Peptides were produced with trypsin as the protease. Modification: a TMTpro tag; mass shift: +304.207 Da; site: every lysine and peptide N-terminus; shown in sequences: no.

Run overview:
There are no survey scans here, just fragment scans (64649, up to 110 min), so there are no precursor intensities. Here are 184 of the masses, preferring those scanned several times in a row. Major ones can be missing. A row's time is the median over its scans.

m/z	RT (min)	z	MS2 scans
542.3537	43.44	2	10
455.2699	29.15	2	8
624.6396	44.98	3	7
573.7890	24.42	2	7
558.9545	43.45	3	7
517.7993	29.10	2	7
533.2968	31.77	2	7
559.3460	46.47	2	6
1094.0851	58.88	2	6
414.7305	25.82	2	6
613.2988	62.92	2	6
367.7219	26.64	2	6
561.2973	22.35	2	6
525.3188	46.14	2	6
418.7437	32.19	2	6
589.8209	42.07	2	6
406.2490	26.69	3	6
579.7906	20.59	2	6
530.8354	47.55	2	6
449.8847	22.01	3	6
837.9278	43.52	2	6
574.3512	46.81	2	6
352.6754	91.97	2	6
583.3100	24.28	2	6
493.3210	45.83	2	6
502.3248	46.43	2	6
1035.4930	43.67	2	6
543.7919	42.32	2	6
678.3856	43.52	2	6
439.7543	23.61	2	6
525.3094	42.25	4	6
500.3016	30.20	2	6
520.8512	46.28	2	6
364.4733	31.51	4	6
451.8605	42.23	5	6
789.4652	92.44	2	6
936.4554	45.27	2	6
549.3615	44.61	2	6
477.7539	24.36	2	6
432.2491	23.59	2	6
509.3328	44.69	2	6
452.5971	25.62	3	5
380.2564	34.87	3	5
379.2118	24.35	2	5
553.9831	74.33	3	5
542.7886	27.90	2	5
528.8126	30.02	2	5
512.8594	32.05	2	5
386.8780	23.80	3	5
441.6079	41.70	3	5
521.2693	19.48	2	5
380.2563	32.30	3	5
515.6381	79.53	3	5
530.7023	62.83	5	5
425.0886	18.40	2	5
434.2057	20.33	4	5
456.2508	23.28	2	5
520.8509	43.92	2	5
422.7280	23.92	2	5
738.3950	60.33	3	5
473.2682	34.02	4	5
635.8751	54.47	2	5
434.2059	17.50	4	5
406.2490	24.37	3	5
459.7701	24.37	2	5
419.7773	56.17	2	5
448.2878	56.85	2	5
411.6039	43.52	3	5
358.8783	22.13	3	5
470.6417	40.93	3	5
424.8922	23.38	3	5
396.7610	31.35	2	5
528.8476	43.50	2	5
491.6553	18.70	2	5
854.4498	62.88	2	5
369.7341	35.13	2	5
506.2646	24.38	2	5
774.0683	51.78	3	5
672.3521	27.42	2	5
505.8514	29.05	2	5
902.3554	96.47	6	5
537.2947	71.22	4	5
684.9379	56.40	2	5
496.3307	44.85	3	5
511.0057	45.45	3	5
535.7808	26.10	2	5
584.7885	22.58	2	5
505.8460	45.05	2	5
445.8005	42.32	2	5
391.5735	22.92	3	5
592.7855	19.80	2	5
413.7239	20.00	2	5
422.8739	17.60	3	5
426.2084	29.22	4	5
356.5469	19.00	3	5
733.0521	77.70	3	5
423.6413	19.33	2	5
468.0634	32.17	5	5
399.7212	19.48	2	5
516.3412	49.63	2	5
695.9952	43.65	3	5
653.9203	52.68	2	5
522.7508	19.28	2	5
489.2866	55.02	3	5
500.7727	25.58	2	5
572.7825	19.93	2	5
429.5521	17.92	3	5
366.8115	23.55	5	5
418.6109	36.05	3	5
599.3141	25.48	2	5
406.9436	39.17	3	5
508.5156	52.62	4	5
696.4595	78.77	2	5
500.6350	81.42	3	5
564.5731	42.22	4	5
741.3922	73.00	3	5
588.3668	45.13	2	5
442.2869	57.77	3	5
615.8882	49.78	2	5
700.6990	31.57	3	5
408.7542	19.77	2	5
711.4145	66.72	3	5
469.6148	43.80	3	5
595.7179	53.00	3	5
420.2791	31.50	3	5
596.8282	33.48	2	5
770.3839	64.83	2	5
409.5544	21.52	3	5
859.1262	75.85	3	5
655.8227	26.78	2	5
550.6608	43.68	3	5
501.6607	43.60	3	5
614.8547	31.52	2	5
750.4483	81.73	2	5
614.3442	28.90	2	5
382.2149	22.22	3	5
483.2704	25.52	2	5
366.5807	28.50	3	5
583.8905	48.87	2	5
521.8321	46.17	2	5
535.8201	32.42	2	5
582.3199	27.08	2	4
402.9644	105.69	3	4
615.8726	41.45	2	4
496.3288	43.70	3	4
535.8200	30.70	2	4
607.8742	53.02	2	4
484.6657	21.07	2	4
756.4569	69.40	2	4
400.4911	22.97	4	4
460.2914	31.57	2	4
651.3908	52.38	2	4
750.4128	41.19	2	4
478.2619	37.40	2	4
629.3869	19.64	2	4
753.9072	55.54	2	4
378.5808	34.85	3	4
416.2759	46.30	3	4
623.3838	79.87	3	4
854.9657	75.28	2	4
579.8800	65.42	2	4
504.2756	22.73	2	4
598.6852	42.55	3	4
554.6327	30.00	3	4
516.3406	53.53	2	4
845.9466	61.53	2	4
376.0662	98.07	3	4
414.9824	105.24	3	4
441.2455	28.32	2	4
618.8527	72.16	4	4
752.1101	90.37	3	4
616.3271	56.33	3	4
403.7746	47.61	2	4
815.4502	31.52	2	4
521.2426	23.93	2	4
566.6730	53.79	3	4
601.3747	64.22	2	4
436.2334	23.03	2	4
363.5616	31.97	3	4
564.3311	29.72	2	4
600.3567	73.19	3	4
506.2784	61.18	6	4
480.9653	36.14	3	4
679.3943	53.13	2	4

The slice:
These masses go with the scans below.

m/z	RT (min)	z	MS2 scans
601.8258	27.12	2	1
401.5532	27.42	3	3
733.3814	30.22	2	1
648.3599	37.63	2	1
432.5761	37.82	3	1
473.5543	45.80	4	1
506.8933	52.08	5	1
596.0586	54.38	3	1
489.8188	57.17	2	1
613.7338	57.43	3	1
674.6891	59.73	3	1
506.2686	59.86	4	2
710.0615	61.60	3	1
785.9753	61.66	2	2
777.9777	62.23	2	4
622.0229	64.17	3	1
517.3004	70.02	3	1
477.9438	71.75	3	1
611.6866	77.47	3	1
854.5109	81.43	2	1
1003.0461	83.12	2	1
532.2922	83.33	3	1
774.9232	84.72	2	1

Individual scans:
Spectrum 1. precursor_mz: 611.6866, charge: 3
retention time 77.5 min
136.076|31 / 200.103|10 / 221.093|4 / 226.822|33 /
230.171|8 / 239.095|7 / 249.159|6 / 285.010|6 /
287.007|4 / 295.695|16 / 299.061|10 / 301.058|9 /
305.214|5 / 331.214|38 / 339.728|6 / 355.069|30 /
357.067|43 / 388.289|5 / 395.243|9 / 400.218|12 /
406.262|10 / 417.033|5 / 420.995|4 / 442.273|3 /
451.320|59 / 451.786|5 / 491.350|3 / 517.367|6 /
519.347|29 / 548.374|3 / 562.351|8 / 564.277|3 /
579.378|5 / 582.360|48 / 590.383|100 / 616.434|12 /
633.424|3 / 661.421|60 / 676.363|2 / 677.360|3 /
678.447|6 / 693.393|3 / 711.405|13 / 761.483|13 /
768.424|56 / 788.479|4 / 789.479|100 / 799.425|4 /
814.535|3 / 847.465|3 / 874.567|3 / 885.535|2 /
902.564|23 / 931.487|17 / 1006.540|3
Identified fragments:
y1 +K: 451.320
y2 +M: 582.360
y3 +E: 711.405
y4 +G: 768.424
y5 +Y: 931.487
b1 +T: 406.262
b2 +L: 519.347
b3 +A: 590.383
b4 +A: 661.421
b5 +Q: 789.479
b6 +L: 902.564
y3-H2O: 693.393
b6-NH3: 885.535
a2: 491.350
a4: 633.424
a5: 761.483
a6: 874.567
int(AQ): 200.103
int(YG): 221.093
imm(Y): 136.076
intact tag: 305.214
Top hit: TLAAQLYGEMK (almost certain, 99%)

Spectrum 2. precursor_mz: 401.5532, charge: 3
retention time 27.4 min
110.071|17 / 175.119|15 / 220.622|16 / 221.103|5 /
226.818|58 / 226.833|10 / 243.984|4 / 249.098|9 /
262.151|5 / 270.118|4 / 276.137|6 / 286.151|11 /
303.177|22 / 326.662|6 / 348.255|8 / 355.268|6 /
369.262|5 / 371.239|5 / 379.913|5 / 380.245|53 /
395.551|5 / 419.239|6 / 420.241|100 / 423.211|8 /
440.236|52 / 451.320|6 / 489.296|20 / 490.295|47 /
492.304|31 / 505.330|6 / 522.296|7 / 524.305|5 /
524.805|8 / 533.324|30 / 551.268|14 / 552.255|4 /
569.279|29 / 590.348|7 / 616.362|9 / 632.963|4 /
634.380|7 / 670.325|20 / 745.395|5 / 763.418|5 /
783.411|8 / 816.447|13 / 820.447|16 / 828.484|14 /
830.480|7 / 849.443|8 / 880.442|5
Identified fragments:
y1 +R: 175.119
y2 +Q: 303.177
y3 +H: 440.236
y3^2: 220.622
y4 +E: 569.279
y5 +T: 670.325
y6 +L: 783.411
b1 +D: 420.241
b2 +L: 533.324
b4 +TE: 763.418
y2-NH3: 286.151
y3-NH3: 423.211
y4-H2O: 551.268
y4-NH3: 552.255
y4-H2O^2: 276.137
y5-H2O^2: 326.662
b3-H2O: 616.362
a2: 505.330
parent-H2O^3: 395.551
imm(H): 110.071
Top hit: DLTEHQR (almost certain, 99%)

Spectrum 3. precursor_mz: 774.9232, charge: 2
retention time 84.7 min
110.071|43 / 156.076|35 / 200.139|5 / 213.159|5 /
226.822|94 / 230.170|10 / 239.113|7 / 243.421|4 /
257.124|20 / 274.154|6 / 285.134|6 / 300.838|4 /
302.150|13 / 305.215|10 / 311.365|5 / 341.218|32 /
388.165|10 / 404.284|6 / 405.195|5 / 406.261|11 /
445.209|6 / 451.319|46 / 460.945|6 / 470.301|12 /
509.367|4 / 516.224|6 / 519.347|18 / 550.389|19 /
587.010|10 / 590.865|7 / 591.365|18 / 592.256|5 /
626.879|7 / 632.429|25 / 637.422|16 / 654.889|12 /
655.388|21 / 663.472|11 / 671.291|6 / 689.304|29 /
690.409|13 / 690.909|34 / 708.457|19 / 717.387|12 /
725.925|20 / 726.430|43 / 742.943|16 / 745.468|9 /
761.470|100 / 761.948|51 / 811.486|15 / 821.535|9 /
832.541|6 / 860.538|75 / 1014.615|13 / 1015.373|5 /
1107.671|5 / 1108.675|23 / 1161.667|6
Identified fragments:
y1 +H: 156.076
y2 +T: 257.124
y3 +M: 388.165
y5 +GF: 592.256
y6 +P: 689.304
b1 +T: 406.261
b2 +L: 519.347
b3 +I: 632.429
b4 +E: 761.470
b5 +V: 860.538
b7 +PG: 1014.615
b8 +F: 1161.667
y2-H2O: 239.113
y6-H2O: 671.291
a5: 832.541
int(PGF): 302.150
imm(H): 110.071
intact tag: 305.215
Top hit: TLIEVPGFMTH (almost certain, 99%)

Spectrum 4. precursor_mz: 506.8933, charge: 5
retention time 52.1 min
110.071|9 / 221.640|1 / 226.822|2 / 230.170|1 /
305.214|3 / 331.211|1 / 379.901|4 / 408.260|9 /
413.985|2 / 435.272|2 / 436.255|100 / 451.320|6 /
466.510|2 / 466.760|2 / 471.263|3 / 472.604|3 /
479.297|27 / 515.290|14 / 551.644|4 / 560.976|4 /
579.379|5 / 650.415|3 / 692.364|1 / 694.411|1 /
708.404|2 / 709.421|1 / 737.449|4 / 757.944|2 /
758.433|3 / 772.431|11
Identified fragments:
y1 +K: 451.320
y3 +GA: 579.379
y4 +A: 650.415
y5 +S: 737.449
b4^3: 379.901
b6^2 +FM: 708.404
b6^3: 472.604
b7^2 +Q: 772.431
b7^3: 515.290
b8^3 +H: 560.976
imm(H): 110.071
intact tag: 305.214
Top hit: KREDFMQHISAGAK (almost certain, 99%)

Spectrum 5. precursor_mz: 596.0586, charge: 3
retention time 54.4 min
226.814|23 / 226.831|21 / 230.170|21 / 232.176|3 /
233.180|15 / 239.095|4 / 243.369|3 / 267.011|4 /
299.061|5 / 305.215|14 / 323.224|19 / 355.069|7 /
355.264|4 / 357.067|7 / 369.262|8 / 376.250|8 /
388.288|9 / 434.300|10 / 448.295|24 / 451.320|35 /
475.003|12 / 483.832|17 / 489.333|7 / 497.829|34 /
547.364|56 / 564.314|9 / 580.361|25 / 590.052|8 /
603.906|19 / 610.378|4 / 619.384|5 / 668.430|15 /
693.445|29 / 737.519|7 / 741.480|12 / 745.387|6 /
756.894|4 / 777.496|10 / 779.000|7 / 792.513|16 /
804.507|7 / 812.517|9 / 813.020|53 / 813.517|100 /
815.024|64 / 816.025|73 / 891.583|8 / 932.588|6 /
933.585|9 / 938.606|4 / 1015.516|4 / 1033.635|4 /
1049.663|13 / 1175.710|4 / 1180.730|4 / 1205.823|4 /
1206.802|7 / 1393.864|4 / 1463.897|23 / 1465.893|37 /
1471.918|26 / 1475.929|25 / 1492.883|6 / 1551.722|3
Identified fragments:
y1 +K: 451.320
y2 +E: 580.361
y3 +I: 693.445
y4 +V: 792.513
y5 +V: 891.583
y7 +GT: 1049.663
b1 +K: 737.519
b1^2: 369.262
b3^2 +GT: 448.295
b4^2 +V: 497.829
b5^2 +V: 547.364
b6 +I: 1206.802
b6^2: 603.906
b7^2 +E: 668.430
parent-H2O^3: 590.052
intact tag: 305.215
Top hit: KGTVVIEK (almost certain, 99%)

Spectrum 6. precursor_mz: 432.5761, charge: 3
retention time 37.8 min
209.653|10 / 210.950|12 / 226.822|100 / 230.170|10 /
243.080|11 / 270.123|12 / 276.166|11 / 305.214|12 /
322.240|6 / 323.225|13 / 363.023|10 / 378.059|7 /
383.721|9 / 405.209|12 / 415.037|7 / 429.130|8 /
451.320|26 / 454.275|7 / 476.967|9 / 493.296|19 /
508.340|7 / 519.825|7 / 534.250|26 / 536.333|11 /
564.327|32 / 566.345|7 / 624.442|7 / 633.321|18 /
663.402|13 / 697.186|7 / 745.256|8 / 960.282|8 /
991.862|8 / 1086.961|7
Identified fragments:
y2 +TR: 276.166
y3 +E: 405.209
y4 +E: 534.250
y5 +V: 633.321
b2 +TS: 493.296
b3 +A: 564.327
b4 +V: 663.402
a3: 536.333
intact tag: 305.214
Top hit: TSAVVEETR (almost certain, 99%)

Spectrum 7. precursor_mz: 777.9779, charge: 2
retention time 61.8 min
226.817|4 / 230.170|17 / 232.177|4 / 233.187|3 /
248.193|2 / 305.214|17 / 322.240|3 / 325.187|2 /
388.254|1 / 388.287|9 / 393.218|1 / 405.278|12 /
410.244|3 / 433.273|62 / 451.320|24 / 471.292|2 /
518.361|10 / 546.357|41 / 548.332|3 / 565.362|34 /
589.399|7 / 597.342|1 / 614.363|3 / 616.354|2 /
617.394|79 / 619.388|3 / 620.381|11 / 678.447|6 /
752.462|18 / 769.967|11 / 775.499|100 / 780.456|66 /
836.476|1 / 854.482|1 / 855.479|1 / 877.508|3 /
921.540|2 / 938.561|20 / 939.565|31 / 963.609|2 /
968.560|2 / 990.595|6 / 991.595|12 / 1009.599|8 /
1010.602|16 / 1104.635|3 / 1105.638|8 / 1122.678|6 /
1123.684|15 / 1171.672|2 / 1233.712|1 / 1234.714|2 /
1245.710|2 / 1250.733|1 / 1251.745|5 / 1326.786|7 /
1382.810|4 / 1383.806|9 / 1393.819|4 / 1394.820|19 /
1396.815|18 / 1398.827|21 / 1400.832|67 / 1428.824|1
Identified fragments:
y1 +K: 451.320
y2 +N: 565.362
y3 +I: 678.447
y4 +P: 775.499
y4^2: 388.254
y5 +Y: 938.561
y6 +A: 1009.599
y7 +L: 1122.678
b1 +Q: 433.273
b2 +L: 546.357
b3 +A: 617.394
b4 +Y: 780.456
b5 +P: 877.508
b6 +I: 990.595
b7 +N: 1104.635
y2-NH3: 548.332
y5-NH3: 921.540
a1: 405.278
a2: 518.361
a3: 589.399
a4: 752.462
int(PIN): 325.187
intact tag: 305.214
Top hit: QLAYPINK (almost certain, 99%)

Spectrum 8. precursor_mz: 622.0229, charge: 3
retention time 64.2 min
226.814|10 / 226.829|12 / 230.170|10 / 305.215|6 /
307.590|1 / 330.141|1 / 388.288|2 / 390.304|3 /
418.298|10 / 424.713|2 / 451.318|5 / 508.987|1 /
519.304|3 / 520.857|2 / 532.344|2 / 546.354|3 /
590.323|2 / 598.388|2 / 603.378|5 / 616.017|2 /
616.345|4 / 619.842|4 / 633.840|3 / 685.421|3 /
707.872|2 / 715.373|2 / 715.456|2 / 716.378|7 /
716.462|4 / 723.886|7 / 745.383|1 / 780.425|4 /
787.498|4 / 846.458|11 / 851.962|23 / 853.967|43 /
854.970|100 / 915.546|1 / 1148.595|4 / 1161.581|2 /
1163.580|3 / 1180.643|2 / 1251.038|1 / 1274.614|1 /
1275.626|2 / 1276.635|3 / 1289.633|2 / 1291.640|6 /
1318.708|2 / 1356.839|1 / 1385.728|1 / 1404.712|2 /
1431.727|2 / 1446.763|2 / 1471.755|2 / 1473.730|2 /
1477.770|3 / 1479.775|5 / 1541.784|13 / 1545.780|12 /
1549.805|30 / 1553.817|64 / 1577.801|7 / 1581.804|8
Identified fragments:
y1 +K: 451.318
y2 +F: 598.388
y3 +S: 685.421
y10: 1446.763
y10^2: 723.886
b1 +L: 418.298
b2 +N: 532.344
b8^2: 590.323
b9^2 +S: 633.840
y10-NH3^2: 715.373
a1: 390.304
parent-H2O^3: 616.017
parent-NH3^3: 616.345
intact tag: 305.215
Top hit: LNSFEGRASFK (about even, 60%); anything else (about even, 40%)

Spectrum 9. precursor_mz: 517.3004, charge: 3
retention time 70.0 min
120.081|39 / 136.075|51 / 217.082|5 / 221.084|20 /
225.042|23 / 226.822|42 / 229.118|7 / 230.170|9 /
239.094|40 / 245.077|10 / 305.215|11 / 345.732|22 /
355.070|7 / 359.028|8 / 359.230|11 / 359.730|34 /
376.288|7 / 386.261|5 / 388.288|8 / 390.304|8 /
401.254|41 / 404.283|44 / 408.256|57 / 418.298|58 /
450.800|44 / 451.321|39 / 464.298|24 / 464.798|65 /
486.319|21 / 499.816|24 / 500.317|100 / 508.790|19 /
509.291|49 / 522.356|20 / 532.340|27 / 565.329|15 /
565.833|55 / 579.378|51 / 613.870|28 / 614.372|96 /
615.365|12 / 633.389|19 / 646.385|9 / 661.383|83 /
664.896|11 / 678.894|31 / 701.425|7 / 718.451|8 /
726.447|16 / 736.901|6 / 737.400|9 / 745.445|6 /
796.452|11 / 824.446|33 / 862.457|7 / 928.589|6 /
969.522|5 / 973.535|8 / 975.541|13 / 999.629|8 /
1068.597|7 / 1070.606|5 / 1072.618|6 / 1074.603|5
Identified fragments:
y1 +K: 451.321
y2 +A: 522.356
y3 +G: 579.378
y4 +F: 726.447
b1 +L: 418.298
b2 +N: 532.340
b3 +E: 661.383
b4 +Y: 824.446
a1: 390.304
a3: 633.389
a4: 796.452
imm(F): 120.081
imm(Y): 136.075
intact tag: 305.215
Top hit: LNEYFGAK (almost certain, 98%)

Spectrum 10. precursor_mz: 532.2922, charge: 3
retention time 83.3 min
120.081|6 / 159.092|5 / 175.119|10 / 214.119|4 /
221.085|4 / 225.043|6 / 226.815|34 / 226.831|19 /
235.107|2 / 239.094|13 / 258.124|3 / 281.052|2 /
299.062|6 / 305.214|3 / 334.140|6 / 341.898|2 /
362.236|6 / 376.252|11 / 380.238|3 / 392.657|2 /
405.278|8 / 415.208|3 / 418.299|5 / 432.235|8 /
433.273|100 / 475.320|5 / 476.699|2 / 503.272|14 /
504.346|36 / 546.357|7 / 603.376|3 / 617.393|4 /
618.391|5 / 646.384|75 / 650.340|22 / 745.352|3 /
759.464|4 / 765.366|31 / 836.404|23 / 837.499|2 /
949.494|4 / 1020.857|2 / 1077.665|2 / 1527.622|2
Identified fragments:
y1 +R: 175.119
y3 +WA: 432.235
y4 +A: 503.272
y5 +F: 650.340
y6 +D: 765.366
y7 +A: 836.404
y8 +L: 949.494
b1 +G: 362.236
b2 +A: 433.273
b4 +VN: 646.384
b5 +L: 759.464
y3-NH3: 415.208
a2: 405.278
a3: 504.346
a4: 618.391
int(VN): 214.119
int(AW): 258.124
int(ADF): 334.140
imm(F): 120.081
imm(W): 159.092
intact tag: 305.214
Top hit: GAVNLADFAWAR (almost certain, 99%)

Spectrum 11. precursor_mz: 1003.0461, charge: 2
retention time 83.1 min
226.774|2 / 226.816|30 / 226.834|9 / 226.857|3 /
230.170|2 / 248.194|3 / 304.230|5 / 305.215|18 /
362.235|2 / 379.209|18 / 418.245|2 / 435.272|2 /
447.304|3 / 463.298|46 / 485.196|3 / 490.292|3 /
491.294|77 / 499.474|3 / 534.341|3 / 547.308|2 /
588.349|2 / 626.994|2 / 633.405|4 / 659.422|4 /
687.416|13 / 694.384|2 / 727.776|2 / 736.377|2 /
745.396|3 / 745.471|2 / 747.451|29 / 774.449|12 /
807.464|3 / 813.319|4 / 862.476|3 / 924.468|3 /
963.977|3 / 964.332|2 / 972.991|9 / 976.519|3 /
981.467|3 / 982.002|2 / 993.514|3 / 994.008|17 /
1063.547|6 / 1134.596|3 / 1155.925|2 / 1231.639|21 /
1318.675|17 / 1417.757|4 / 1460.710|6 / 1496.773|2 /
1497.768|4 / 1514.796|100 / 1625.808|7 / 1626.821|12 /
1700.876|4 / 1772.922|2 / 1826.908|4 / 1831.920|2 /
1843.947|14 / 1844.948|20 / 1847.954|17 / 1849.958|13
Identified fragments:
y3 +FLR: 435.272
y4 +V: 534.341
y5 +V: 633.405
y6 +N: 747.451
y7 +D: 862.476
y8 +N: 976.519
y9 +S: 1063.547
y10 +A: 1134.596
y11 +P: 1231.639
y12 +S: 1318.675
y13 +V: 1417.757
y14 +P: 1514.796
b1 +W: 491.294
b2 +P: 588.349
b3 +V: 687.416
b4 +S: 774.449
y3-NH3: 418.245
y14-H2O: 1496.773
y14-NH3: 1497.768
b13-NH3: 1700.876
a1: 463.298
a3: 659.422
int(PASND): 485.196
intact tag: 305.215
Top hit: WPVSPASNDNVVFLR (almost certain, 99%)

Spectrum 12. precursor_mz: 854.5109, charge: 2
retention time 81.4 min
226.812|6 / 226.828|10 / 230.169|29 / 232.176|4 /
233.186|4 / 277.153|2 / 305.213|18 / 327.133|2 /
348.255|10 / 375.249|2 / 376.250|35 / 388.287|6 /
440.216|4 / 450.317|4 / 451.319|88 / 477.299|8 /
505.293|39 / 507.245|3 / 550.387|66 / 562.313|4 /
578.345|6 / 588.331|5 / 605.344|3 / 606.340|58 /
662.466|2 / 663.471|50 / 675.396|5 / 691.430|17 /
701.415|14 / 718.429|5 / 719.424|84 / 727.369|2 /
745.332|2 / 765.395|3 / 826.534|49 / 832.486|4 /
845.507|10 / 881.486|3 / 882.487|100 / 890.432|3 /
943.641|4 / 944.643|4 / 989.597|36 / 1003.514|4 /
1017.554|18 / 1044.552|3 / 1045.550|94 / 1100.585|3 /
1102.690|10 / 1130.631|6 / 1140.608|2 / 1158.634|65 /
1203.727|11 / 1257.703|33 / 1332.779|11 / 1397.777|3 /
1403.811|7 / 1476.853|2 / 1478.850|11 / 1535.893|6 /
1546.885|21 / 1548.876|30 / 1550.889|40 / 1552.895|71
Identified fragments:
y1 +K: 451.319
y2 +V: 550.387
y3 +I: 663.471
y4 +Y: 826.534
y5 +Y: 989.597
y6 +L: 1102.690
y7 +T: 1203.727
y8 +E: 1332.779
b1 +A: 376.250
b2 +E: 505.293
b3 +T: 606.340
b4 +L: 719.424
b5 +Y: 882.487
b6 +Y: 1045.550
b7 +I: 1158.634
b8 +V: 1257.703
b3-H2O: 588.331
b4-H2O: 701.415
a1: 348.255
a2: 477.299
a3: 578.345
a4: 691.430
a6: 1017.554
parent-H2O^2: 845.507
int(LY): 277.153
int(YY): 327.133
int(LYY): 440.216
int(ETLY): 507.245
intact tag: 305.213
Top hit: AETLYYIVK (almost certain, 99%)

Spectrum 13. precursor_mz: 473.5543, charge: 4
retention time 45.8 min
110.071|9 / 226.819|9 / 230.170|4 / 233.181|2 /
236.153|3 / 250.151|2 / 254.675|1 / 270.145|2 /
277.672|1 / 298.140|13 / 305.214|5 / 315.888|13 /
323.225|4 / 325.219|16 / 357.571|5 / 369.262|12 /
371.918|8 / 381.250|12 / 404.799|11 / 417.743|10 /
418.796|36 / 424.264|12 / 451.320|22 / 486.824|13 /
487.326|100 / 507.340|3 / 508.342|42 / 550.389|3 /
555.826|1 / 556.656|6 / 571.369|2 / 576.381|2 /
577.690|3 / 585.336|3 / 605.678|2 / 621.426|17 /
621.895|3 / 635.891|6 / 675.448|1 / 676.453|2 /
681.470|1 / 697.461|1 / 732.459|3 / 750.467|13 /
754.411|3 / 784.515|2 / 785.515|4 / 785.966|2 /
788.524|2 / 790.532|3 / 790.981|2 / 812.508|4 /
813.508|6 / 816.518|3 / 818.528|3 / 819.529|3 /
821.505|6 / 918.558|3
Identified fragments:
y1 +K: 451.320
y2 +G: 508.342
y2^2: 254.675
y3 +L: 621.426
y4 +E: 750.467
y5 +A: 821.505
y6 +P: 918.558
b1^2 +K: 369.262
b2^2 +V: 418.796
b3^2 +H: 487.326
b3^3: 325.219
b4^3 +P: 357.571
b5^2 +A: 571.369
b5^3: 381.250
b6^2 +E: 635.891
b6^3: 424.264
y4-H2O: 732.459
int(PAE): 298.140
imm(H): 110.071
intact tag: 305.214
Top hit: KVHPAELGK (almost certain, 99%)

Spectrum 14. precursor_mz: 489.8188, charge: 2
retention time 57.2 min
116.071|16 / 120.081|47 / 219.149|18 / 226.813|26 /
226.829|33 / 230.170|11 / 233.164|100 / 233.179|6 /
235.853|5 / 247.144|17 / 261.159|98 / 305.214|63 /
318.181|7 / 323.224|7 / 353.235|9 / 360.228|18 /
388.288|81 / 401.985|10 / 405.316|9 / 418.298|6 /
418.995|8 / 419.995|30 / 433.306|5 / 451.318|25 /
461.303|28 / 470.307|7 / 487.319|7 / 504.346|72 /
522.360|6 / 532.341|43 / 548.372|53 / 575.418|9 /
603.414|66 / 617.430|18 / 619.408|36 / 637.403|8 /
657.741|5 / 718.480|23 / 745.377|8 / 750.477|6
Identified fragments: no assignments
Top hit: unidentified

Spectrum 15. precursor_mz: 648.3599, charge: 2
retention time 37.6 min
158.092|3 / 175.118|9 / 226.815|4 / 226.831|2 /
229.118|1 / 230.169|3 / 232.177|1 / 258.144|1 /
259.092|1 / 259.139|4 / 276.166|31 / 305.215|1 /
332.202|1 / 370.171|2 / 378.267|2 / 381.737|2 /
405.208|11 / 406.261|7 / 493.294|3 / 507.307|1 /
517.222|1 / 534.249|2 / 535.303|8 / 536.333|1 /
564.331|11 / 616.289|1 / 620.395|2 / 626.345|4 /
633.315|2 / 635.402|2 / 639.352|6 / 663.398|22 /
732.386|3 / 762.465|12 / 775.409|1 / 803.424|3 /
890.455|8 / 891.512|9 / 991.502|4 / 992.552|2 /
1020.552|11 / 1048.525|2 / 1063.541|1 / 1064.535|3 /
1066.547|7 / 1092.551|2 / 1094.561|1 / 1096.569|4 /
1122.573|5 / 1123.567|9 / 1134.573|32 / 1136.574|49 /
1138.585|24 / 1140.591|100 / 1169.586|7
Same neutral mass as scan 6, at another charge and at about the same time. Recurring here: that scan's b2, b3, b4, y2, y3, y4 and y5.
Identified fragments:
y1 +R: 175.118
y2 +T: 276.166
y3 +E: 405.208
y4 +E: 534.249
y5 +V: 633.315
y6 +V: 732.386
y7 +A: 803.424
y8 +S: 890.455
b1 +T: 406.261
b2 +S: 493.294
b3 +A: 564.331
b4 +V: 663.398
b5 +V: 762.465
b6 +E: 891.512
b7 +E: 1020.552
y1-NH3: 158.092
y2-NH3: 259.139
y4-NH3: 517.222
y5-NH3: 616.289
a1: 378.267
a3: 536.333
a4: 635.402
a7: 992.552
parent-H2O^2: 639.352
int(SAV): 258.144
intact tag: 305.215
Top hit: TSAVVEETR (almost certain, 99%)

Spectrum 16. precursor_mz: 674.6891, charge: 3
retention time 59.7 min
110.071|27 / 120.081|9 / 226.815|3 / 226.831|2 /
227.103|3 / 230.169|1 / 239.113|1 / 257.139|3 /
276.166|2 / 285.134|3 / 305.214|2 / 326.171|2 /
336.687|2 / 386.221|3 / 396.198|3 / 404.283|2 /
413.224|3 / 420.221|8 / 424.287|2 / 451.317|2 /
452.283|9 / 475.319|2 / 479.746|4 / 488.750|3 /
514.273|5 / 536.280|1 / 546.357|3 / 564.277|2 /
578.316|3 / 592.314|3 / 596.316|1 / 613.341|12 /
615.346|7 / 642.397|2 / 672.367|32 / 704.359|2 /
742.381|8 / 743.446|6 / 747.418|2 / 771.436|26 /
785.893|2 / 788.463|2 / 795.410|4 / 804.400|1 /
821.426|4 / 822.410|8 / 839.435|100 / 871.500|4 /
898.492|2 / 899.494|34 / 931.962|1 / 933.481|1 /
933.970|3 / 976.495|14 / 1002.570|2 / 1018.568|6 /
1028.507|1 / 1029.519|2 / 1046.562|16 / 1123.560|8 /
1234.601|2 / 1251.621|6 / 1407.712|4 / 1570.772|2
Identified fragments:
y2 +TR: 276.166
y3 +H: 413.224
y4 +T: 514.273
y5 +V: 613.341
y6 +E: 742.381
y7 +P: 839.435
y7^2: 420.221
y8 +H: 976.495
y8^2: 488.750
y9 +F: 1123.560
y10 +Q: 1251.621
y12 +GV: 1407.712
y12^2: 704.359
y13 +Y: 1570.772
y13^2: 785.893
b1 +F: 452.283
b2 +Y: 615.346
b3 +G: 672.367
b4 +V: 771.436
b5 +Q: 899.494
b6 +F: 1046.562
b7^2 +H: 592.314
y3-NH3: 396.198
y5-NH3: 596.316
y7-H2O: 821.426
y7-NH3: 822.410
y8-H2O^2: 479.746
y10-NH3: 1234.601
a1: 424.287
a5: 871.500
a6: 1018.568
int(PE): 227.103
int(TH): 239.113
int(FH-CO): 257.139
int(FH): 285.134
int(PEV): 326.171
int(PEVTH): 564.277
imm(H): 110.071
imm(F): 120.081
intact tag: 305.214
Top hit: FYGVQFHPEVTHTR (almost certain, 99%)

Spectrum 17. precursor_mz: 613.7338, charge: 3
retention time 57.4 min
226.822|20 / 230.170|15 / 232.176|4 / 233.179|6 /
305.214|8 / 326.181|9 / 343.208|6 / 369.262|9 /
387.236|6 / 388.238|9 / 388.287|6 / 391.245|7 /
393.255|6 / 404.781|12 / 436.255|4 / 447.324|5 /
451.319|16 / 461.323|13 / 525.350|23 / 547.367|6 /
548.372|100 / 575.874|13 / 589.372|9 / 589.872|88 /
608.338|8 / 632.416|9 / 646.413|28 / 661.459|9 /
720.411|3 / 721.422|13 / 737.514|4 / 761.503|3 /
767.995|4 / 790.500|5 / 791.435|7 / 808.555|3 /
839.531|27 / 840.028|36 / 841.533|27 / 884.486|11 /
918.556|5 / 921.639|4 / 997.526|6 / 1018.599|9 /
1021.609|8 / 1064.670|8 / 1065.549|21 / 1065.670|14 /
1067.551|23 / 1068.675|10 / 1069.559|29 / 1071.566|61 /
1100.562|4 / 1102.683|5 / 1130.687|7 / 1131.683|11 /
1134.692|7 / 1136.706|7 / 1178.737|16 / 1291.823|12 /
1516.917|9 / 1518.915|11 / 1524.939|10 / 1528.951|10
Identified fragments:
y1 +K: 451.319
y2 +P: 548.372
y3 +I: 661.459
y4 +E: 790.500
y5 +Q: 918.556
y7 +AL: 1102.683
b1 +K: 737.514
b1^2: 369.262
b2 +A: 808.555
b2^2: 404.781
b3 +L: 921.639
b3^2: 461.323
b4^2 +Q: 525.350
b5 +E: 1178.737
b5^2: 589.872
b6 +I: 1291.823
b6^2: 646.413
y4-NH3^2: 387.236
intact tag: 305.214
Top hit: KALQEIPK (almost certain, 99%)
Likely co-fragmented peptide: MATLYPAR, 2+, precursor 613.85. Ions: y3 343.208, b3 608.338, b4 721.422, y7 791.435, b5 884.486

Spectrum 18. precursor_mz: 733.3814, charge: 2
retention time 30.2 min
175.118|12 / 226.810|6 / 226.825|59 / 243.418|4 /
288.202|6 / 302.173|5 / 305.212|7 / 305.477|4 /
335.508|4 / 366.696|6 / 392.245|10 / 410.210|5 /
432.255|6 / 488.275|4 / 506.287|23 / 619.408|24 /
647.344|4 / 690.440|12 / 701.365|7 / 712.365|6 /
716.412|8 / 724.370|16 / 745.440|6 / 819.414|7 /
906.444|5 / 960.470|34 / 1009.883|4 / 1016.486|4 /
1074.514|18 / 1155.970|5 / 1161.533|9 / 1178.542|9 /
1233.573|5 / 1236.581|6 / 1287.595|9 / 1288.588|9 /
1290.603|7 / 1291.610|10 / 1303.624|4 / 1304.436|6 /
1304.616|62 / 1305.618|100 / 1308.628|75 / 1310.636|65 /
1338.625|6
Identified fragments:
y1 +R: 175.118
y2 +L: 288.202
y4 +GS: 432.255
y6 +SQ: 647.344
y9 +PES: 960.470
y10 +N: 1074.514
b1 +S: 392.245
b2 +N: 506.287
b5 +PES: 819.414
b6 +S: 906.444
b2-H2O: 488.275
b7-H2O: 1016.486
b9-NH3: 1161.533
parent-H2O^2: 724.370
intact tag: 305.212
Top hit: SNPESSQGSLR (almost certain, 99%)

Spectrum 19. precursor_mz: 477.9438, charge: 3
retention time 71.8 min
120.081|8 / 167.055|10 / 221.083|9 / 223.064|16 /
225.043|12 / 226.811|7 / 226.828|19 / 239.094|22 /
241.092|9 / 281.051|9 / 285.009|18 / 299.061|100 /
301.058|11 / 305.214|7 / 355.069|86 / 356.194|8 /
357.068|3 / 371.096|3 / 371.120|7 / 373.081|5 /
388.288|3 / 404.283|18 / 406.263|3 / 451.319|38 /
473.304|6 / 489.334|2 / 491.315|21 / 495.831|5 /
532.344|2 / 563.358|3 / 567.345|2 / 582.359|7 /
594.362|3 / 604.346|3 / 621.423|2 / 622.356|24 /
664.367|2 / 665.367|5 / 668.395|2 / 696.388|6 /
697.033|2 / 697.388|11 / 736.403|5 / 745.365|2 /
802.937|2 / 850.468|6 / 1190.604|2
Identified fragments:
y1 +K: 451.319
y2 +M: 582.359
y3 +D: 697.388
b1 +V: 404.283
b2 +S: 491.315
b3 +M: 622.356
b5 +LD: 850.468
b2-H2O: 473.304
b3-H2O: 604.346
a3: 594.362
intact tag: 305.214
Top hit: VSMLDMK (almost certain, 99%)

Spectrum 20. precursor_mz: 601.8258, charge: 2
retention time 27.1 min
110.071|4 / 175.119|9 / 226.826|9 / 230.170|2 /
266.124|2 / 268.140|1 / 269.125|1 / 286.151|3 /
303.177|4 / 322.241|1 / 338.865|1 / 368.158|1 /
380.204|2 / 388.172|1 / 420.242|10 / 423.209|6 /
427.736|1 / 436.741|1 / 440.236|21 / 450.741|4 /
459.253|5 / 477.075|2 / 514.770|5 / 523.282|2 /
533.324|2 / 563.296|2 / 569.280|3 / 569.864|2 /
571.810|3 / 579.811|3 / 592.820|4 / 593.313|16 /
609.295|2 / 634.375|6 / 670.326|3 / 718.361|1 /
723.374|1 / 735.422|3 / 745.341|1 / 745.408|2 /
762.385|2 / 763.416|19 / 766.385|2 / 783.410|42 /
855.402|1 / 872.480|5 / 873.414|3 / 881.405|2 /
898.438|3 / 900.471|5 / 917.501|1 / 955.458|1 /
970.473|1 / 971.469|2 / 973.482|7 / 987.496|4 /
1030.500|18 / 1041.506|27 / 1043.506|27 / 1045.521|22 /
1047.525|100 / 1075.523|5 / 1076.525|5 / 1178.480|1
Same neutral mass as scan 2, in a different charge state and at about the same time. Shared peaks include that scan's b2, b4, y1, y2, y3, y4, y5 and y6.
Identified fragments:
y1 +R: 175.119
y2 +Q: 303.177
y3 +H: 440.236
y4 +E: 569.280
y5 +T: 670.326
y6 +L: 783.410
b1 +D: 420.242
b2 +L: 533.324
b3 +T: 634.375
b4 +E: 763.416
b5 +H: 900.471
b5^2: 450.741
b6^2 +Q: 514.770
y2-NH3: 286.151
y3-NH3: 423.209
y6-NH3: 766.385
b4-H2O: 745.408
a4: 735.422
a5: 872.480
parent-H2O^2: 592.820
parent-NH3^2: 593.313
int(TEH): 368.158
imm(H): 110.071
Top hit: DLTEHQR (almost certain, 99%)

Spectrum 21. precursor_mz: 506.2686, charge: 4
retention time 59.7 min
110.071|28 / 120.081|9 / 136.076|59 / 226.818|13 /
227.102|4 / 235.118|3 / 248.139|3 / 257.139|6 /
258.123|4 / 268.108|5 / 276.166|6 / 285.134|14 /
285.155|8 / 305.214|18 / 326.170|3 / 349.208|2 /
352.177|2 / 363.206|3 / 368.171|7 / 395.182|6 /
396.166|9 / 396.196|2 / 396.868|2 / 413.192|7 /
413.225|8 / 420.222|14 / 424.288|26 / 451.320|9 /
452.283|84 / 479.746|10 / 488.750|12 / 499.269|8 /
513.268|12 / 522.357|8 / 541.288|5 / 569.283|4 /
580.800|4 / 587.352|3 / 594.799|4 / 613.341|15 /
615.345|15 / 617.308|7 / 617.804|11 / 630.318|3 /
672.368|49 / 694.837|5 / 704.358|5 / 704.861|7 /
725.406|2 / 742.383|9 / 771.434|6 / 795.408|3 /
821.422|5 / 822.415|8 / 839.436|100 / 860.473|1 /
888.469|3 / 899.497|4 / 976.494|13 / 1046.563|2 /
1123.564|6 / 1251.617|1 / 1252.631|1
Same neutral mass as scan 16, in a different charge state and at about the same time. The peaks in common include scan 16's y6, y7, y7^2, y8, y8^2, y9, y10 and y12^2.
Identified fragments:
y2 +TR: 276.166
y3 +H: 413.225
y5 +VT: 613.341
y6 +E: 742.383
y7 +P: 839.436
y7^2: 420.222
y8 +H: 976.494
y8^2: 488.750
y8^3: 326.170
y9 +F: 1123.564
y10 +Q: 1251.617
y12^2 +GV: 704.358
b1 +F: 452.283
b2 +Y: 615.345
b3 +G: 672.368
b4 +V: 771.434
b5 +Q: 899.497
b6 +F: 1046.563
y3-NH3: 396.196
y7-H2O: 821.422
y7-NH3: 822.415
y8-H2O^2: 479.746
y10-H2O^2: 617.308
y10-NH3^2: 617.804
a1: 424.288
a2: 587.352
int(PE): 227.102
int(HP): 235.118
int(FH-CO): 257.139
int(FH): 285.134
int(GVQ): 285.155
int(QFH): 413.192
imm(H): 110.071
imm(F): 120.081
imm(Y): 136.076
intact tag: 305.214
y12^2 13C: 704.861
y10 13C: 1252.631
Top hit: FYGVQFHPEVTHTR (almost certain, 99%)

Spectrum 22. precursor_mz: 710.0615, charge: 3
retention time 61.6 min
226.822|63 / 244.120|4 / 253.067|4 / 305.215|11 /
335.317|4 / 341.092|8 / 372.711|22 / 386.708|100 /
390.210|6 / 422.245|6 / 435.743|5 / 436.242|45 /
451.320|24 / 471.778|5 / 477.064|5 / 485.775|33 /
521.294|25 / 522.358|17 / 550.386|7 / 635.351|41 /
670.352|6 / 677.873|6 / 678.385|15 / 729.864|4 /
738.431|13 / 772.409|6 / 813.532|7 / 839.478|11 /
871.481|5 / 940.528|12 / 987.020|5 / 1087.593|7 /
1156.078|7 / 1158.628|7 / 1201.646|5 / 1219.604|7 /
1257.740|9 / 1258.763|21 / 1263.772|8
Identified fragments:
y1 +K: 451.320
y2 +A: 522.358
y4 +SE: 738.431
y5 +T: 839.478
y6 +T: 940.528
y7 +F: 1087.593
y8 +A: 1158.628
b4: 635.351
b5 +H: 772.409
b5^2: 386.708
b6 +V: 871.481
b6^2: 436.242
b7^2 +V: 485.775
b8^2 +A: 521.294
intact tag: 305.215
Top hit: AMGAHVVAFTTSEAK (almost certain, 99%)

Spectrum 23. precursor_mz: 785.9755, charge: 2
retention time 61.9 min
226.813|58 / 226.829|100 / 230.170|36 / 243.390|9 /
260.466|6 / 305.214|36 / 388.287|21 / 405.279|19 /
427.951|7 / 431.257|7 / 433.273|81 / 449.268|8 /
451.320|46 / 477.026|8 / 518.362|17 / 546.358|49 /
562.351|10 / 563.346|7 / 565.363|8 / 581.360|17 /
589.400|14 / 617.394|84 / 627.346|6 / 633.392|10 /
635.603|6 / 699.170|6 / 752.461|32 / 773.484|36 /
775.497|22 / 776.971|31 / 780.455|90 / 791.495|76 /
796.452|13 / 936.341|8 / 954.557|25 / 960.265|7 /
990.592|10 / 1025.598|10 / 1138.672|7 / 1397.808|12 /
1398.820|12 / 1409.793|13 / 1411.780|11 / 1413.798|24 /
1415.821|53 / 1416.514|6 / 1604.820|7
Identified fragments:
y1 +K: 451.320
y2 +N: 565.363
y4 +P[Oxidation]I: 791.495
y5 +Y: 954.557
y6 +A: 1025.598
y7 +L: 1138.672
b1 +Q: 433.273
b2 +L: 546.358
b3 +A: 617.394
b4 +Y: 780.455
y4-H2O: 773.484
a1: 405.279
a2: 518.362
a3: 589.400
a4: 752.461
parent-H2O^2: 776.971
intact tag: 305.214
Top hit: QLAYP[Oxidation]INK (less likely, 35%); anything else (more likely than not, 65%)

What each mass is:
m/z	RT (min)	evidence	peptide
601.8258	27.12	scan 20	DLTEHQR
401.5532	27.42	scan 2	DLTEHQR
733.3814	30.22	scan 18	SNPESSQGSLR
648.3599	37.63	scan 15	TSAVVEETR
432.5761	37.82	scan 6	TSAVVEETR
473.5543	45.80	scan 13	KVHPAELGK
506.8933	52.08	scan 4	KREDFMQHISAGAK
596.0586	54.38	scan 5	KGTVVIEK
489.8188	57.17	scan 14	unlabelled
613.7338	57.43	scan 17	KALQEIPK
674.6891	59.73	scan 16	FYGVQFHPEVTHTR
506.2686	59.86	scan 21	FYGVQFHPEVTHTR
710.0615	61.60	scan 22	AMGAHVVAFTTSEAK
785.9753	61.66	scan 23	QLAYP[Oxidation]INK (only a guess)
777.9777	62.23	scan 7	QLAYPINK
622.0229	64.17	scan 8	LNSFEGRASFK (uncertain)
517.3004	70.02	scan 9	LNEYFGAK
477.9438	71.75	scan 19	VSMLDMK
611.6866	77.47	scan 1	TLAAQLYGEMK
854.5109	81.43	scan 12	AETLYYIVK
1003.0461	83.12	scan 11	WPVSPASNDNVVFLR
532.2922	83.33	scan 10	GAVNLADFAWAR
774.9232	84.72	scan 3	TLIEVPGFMTH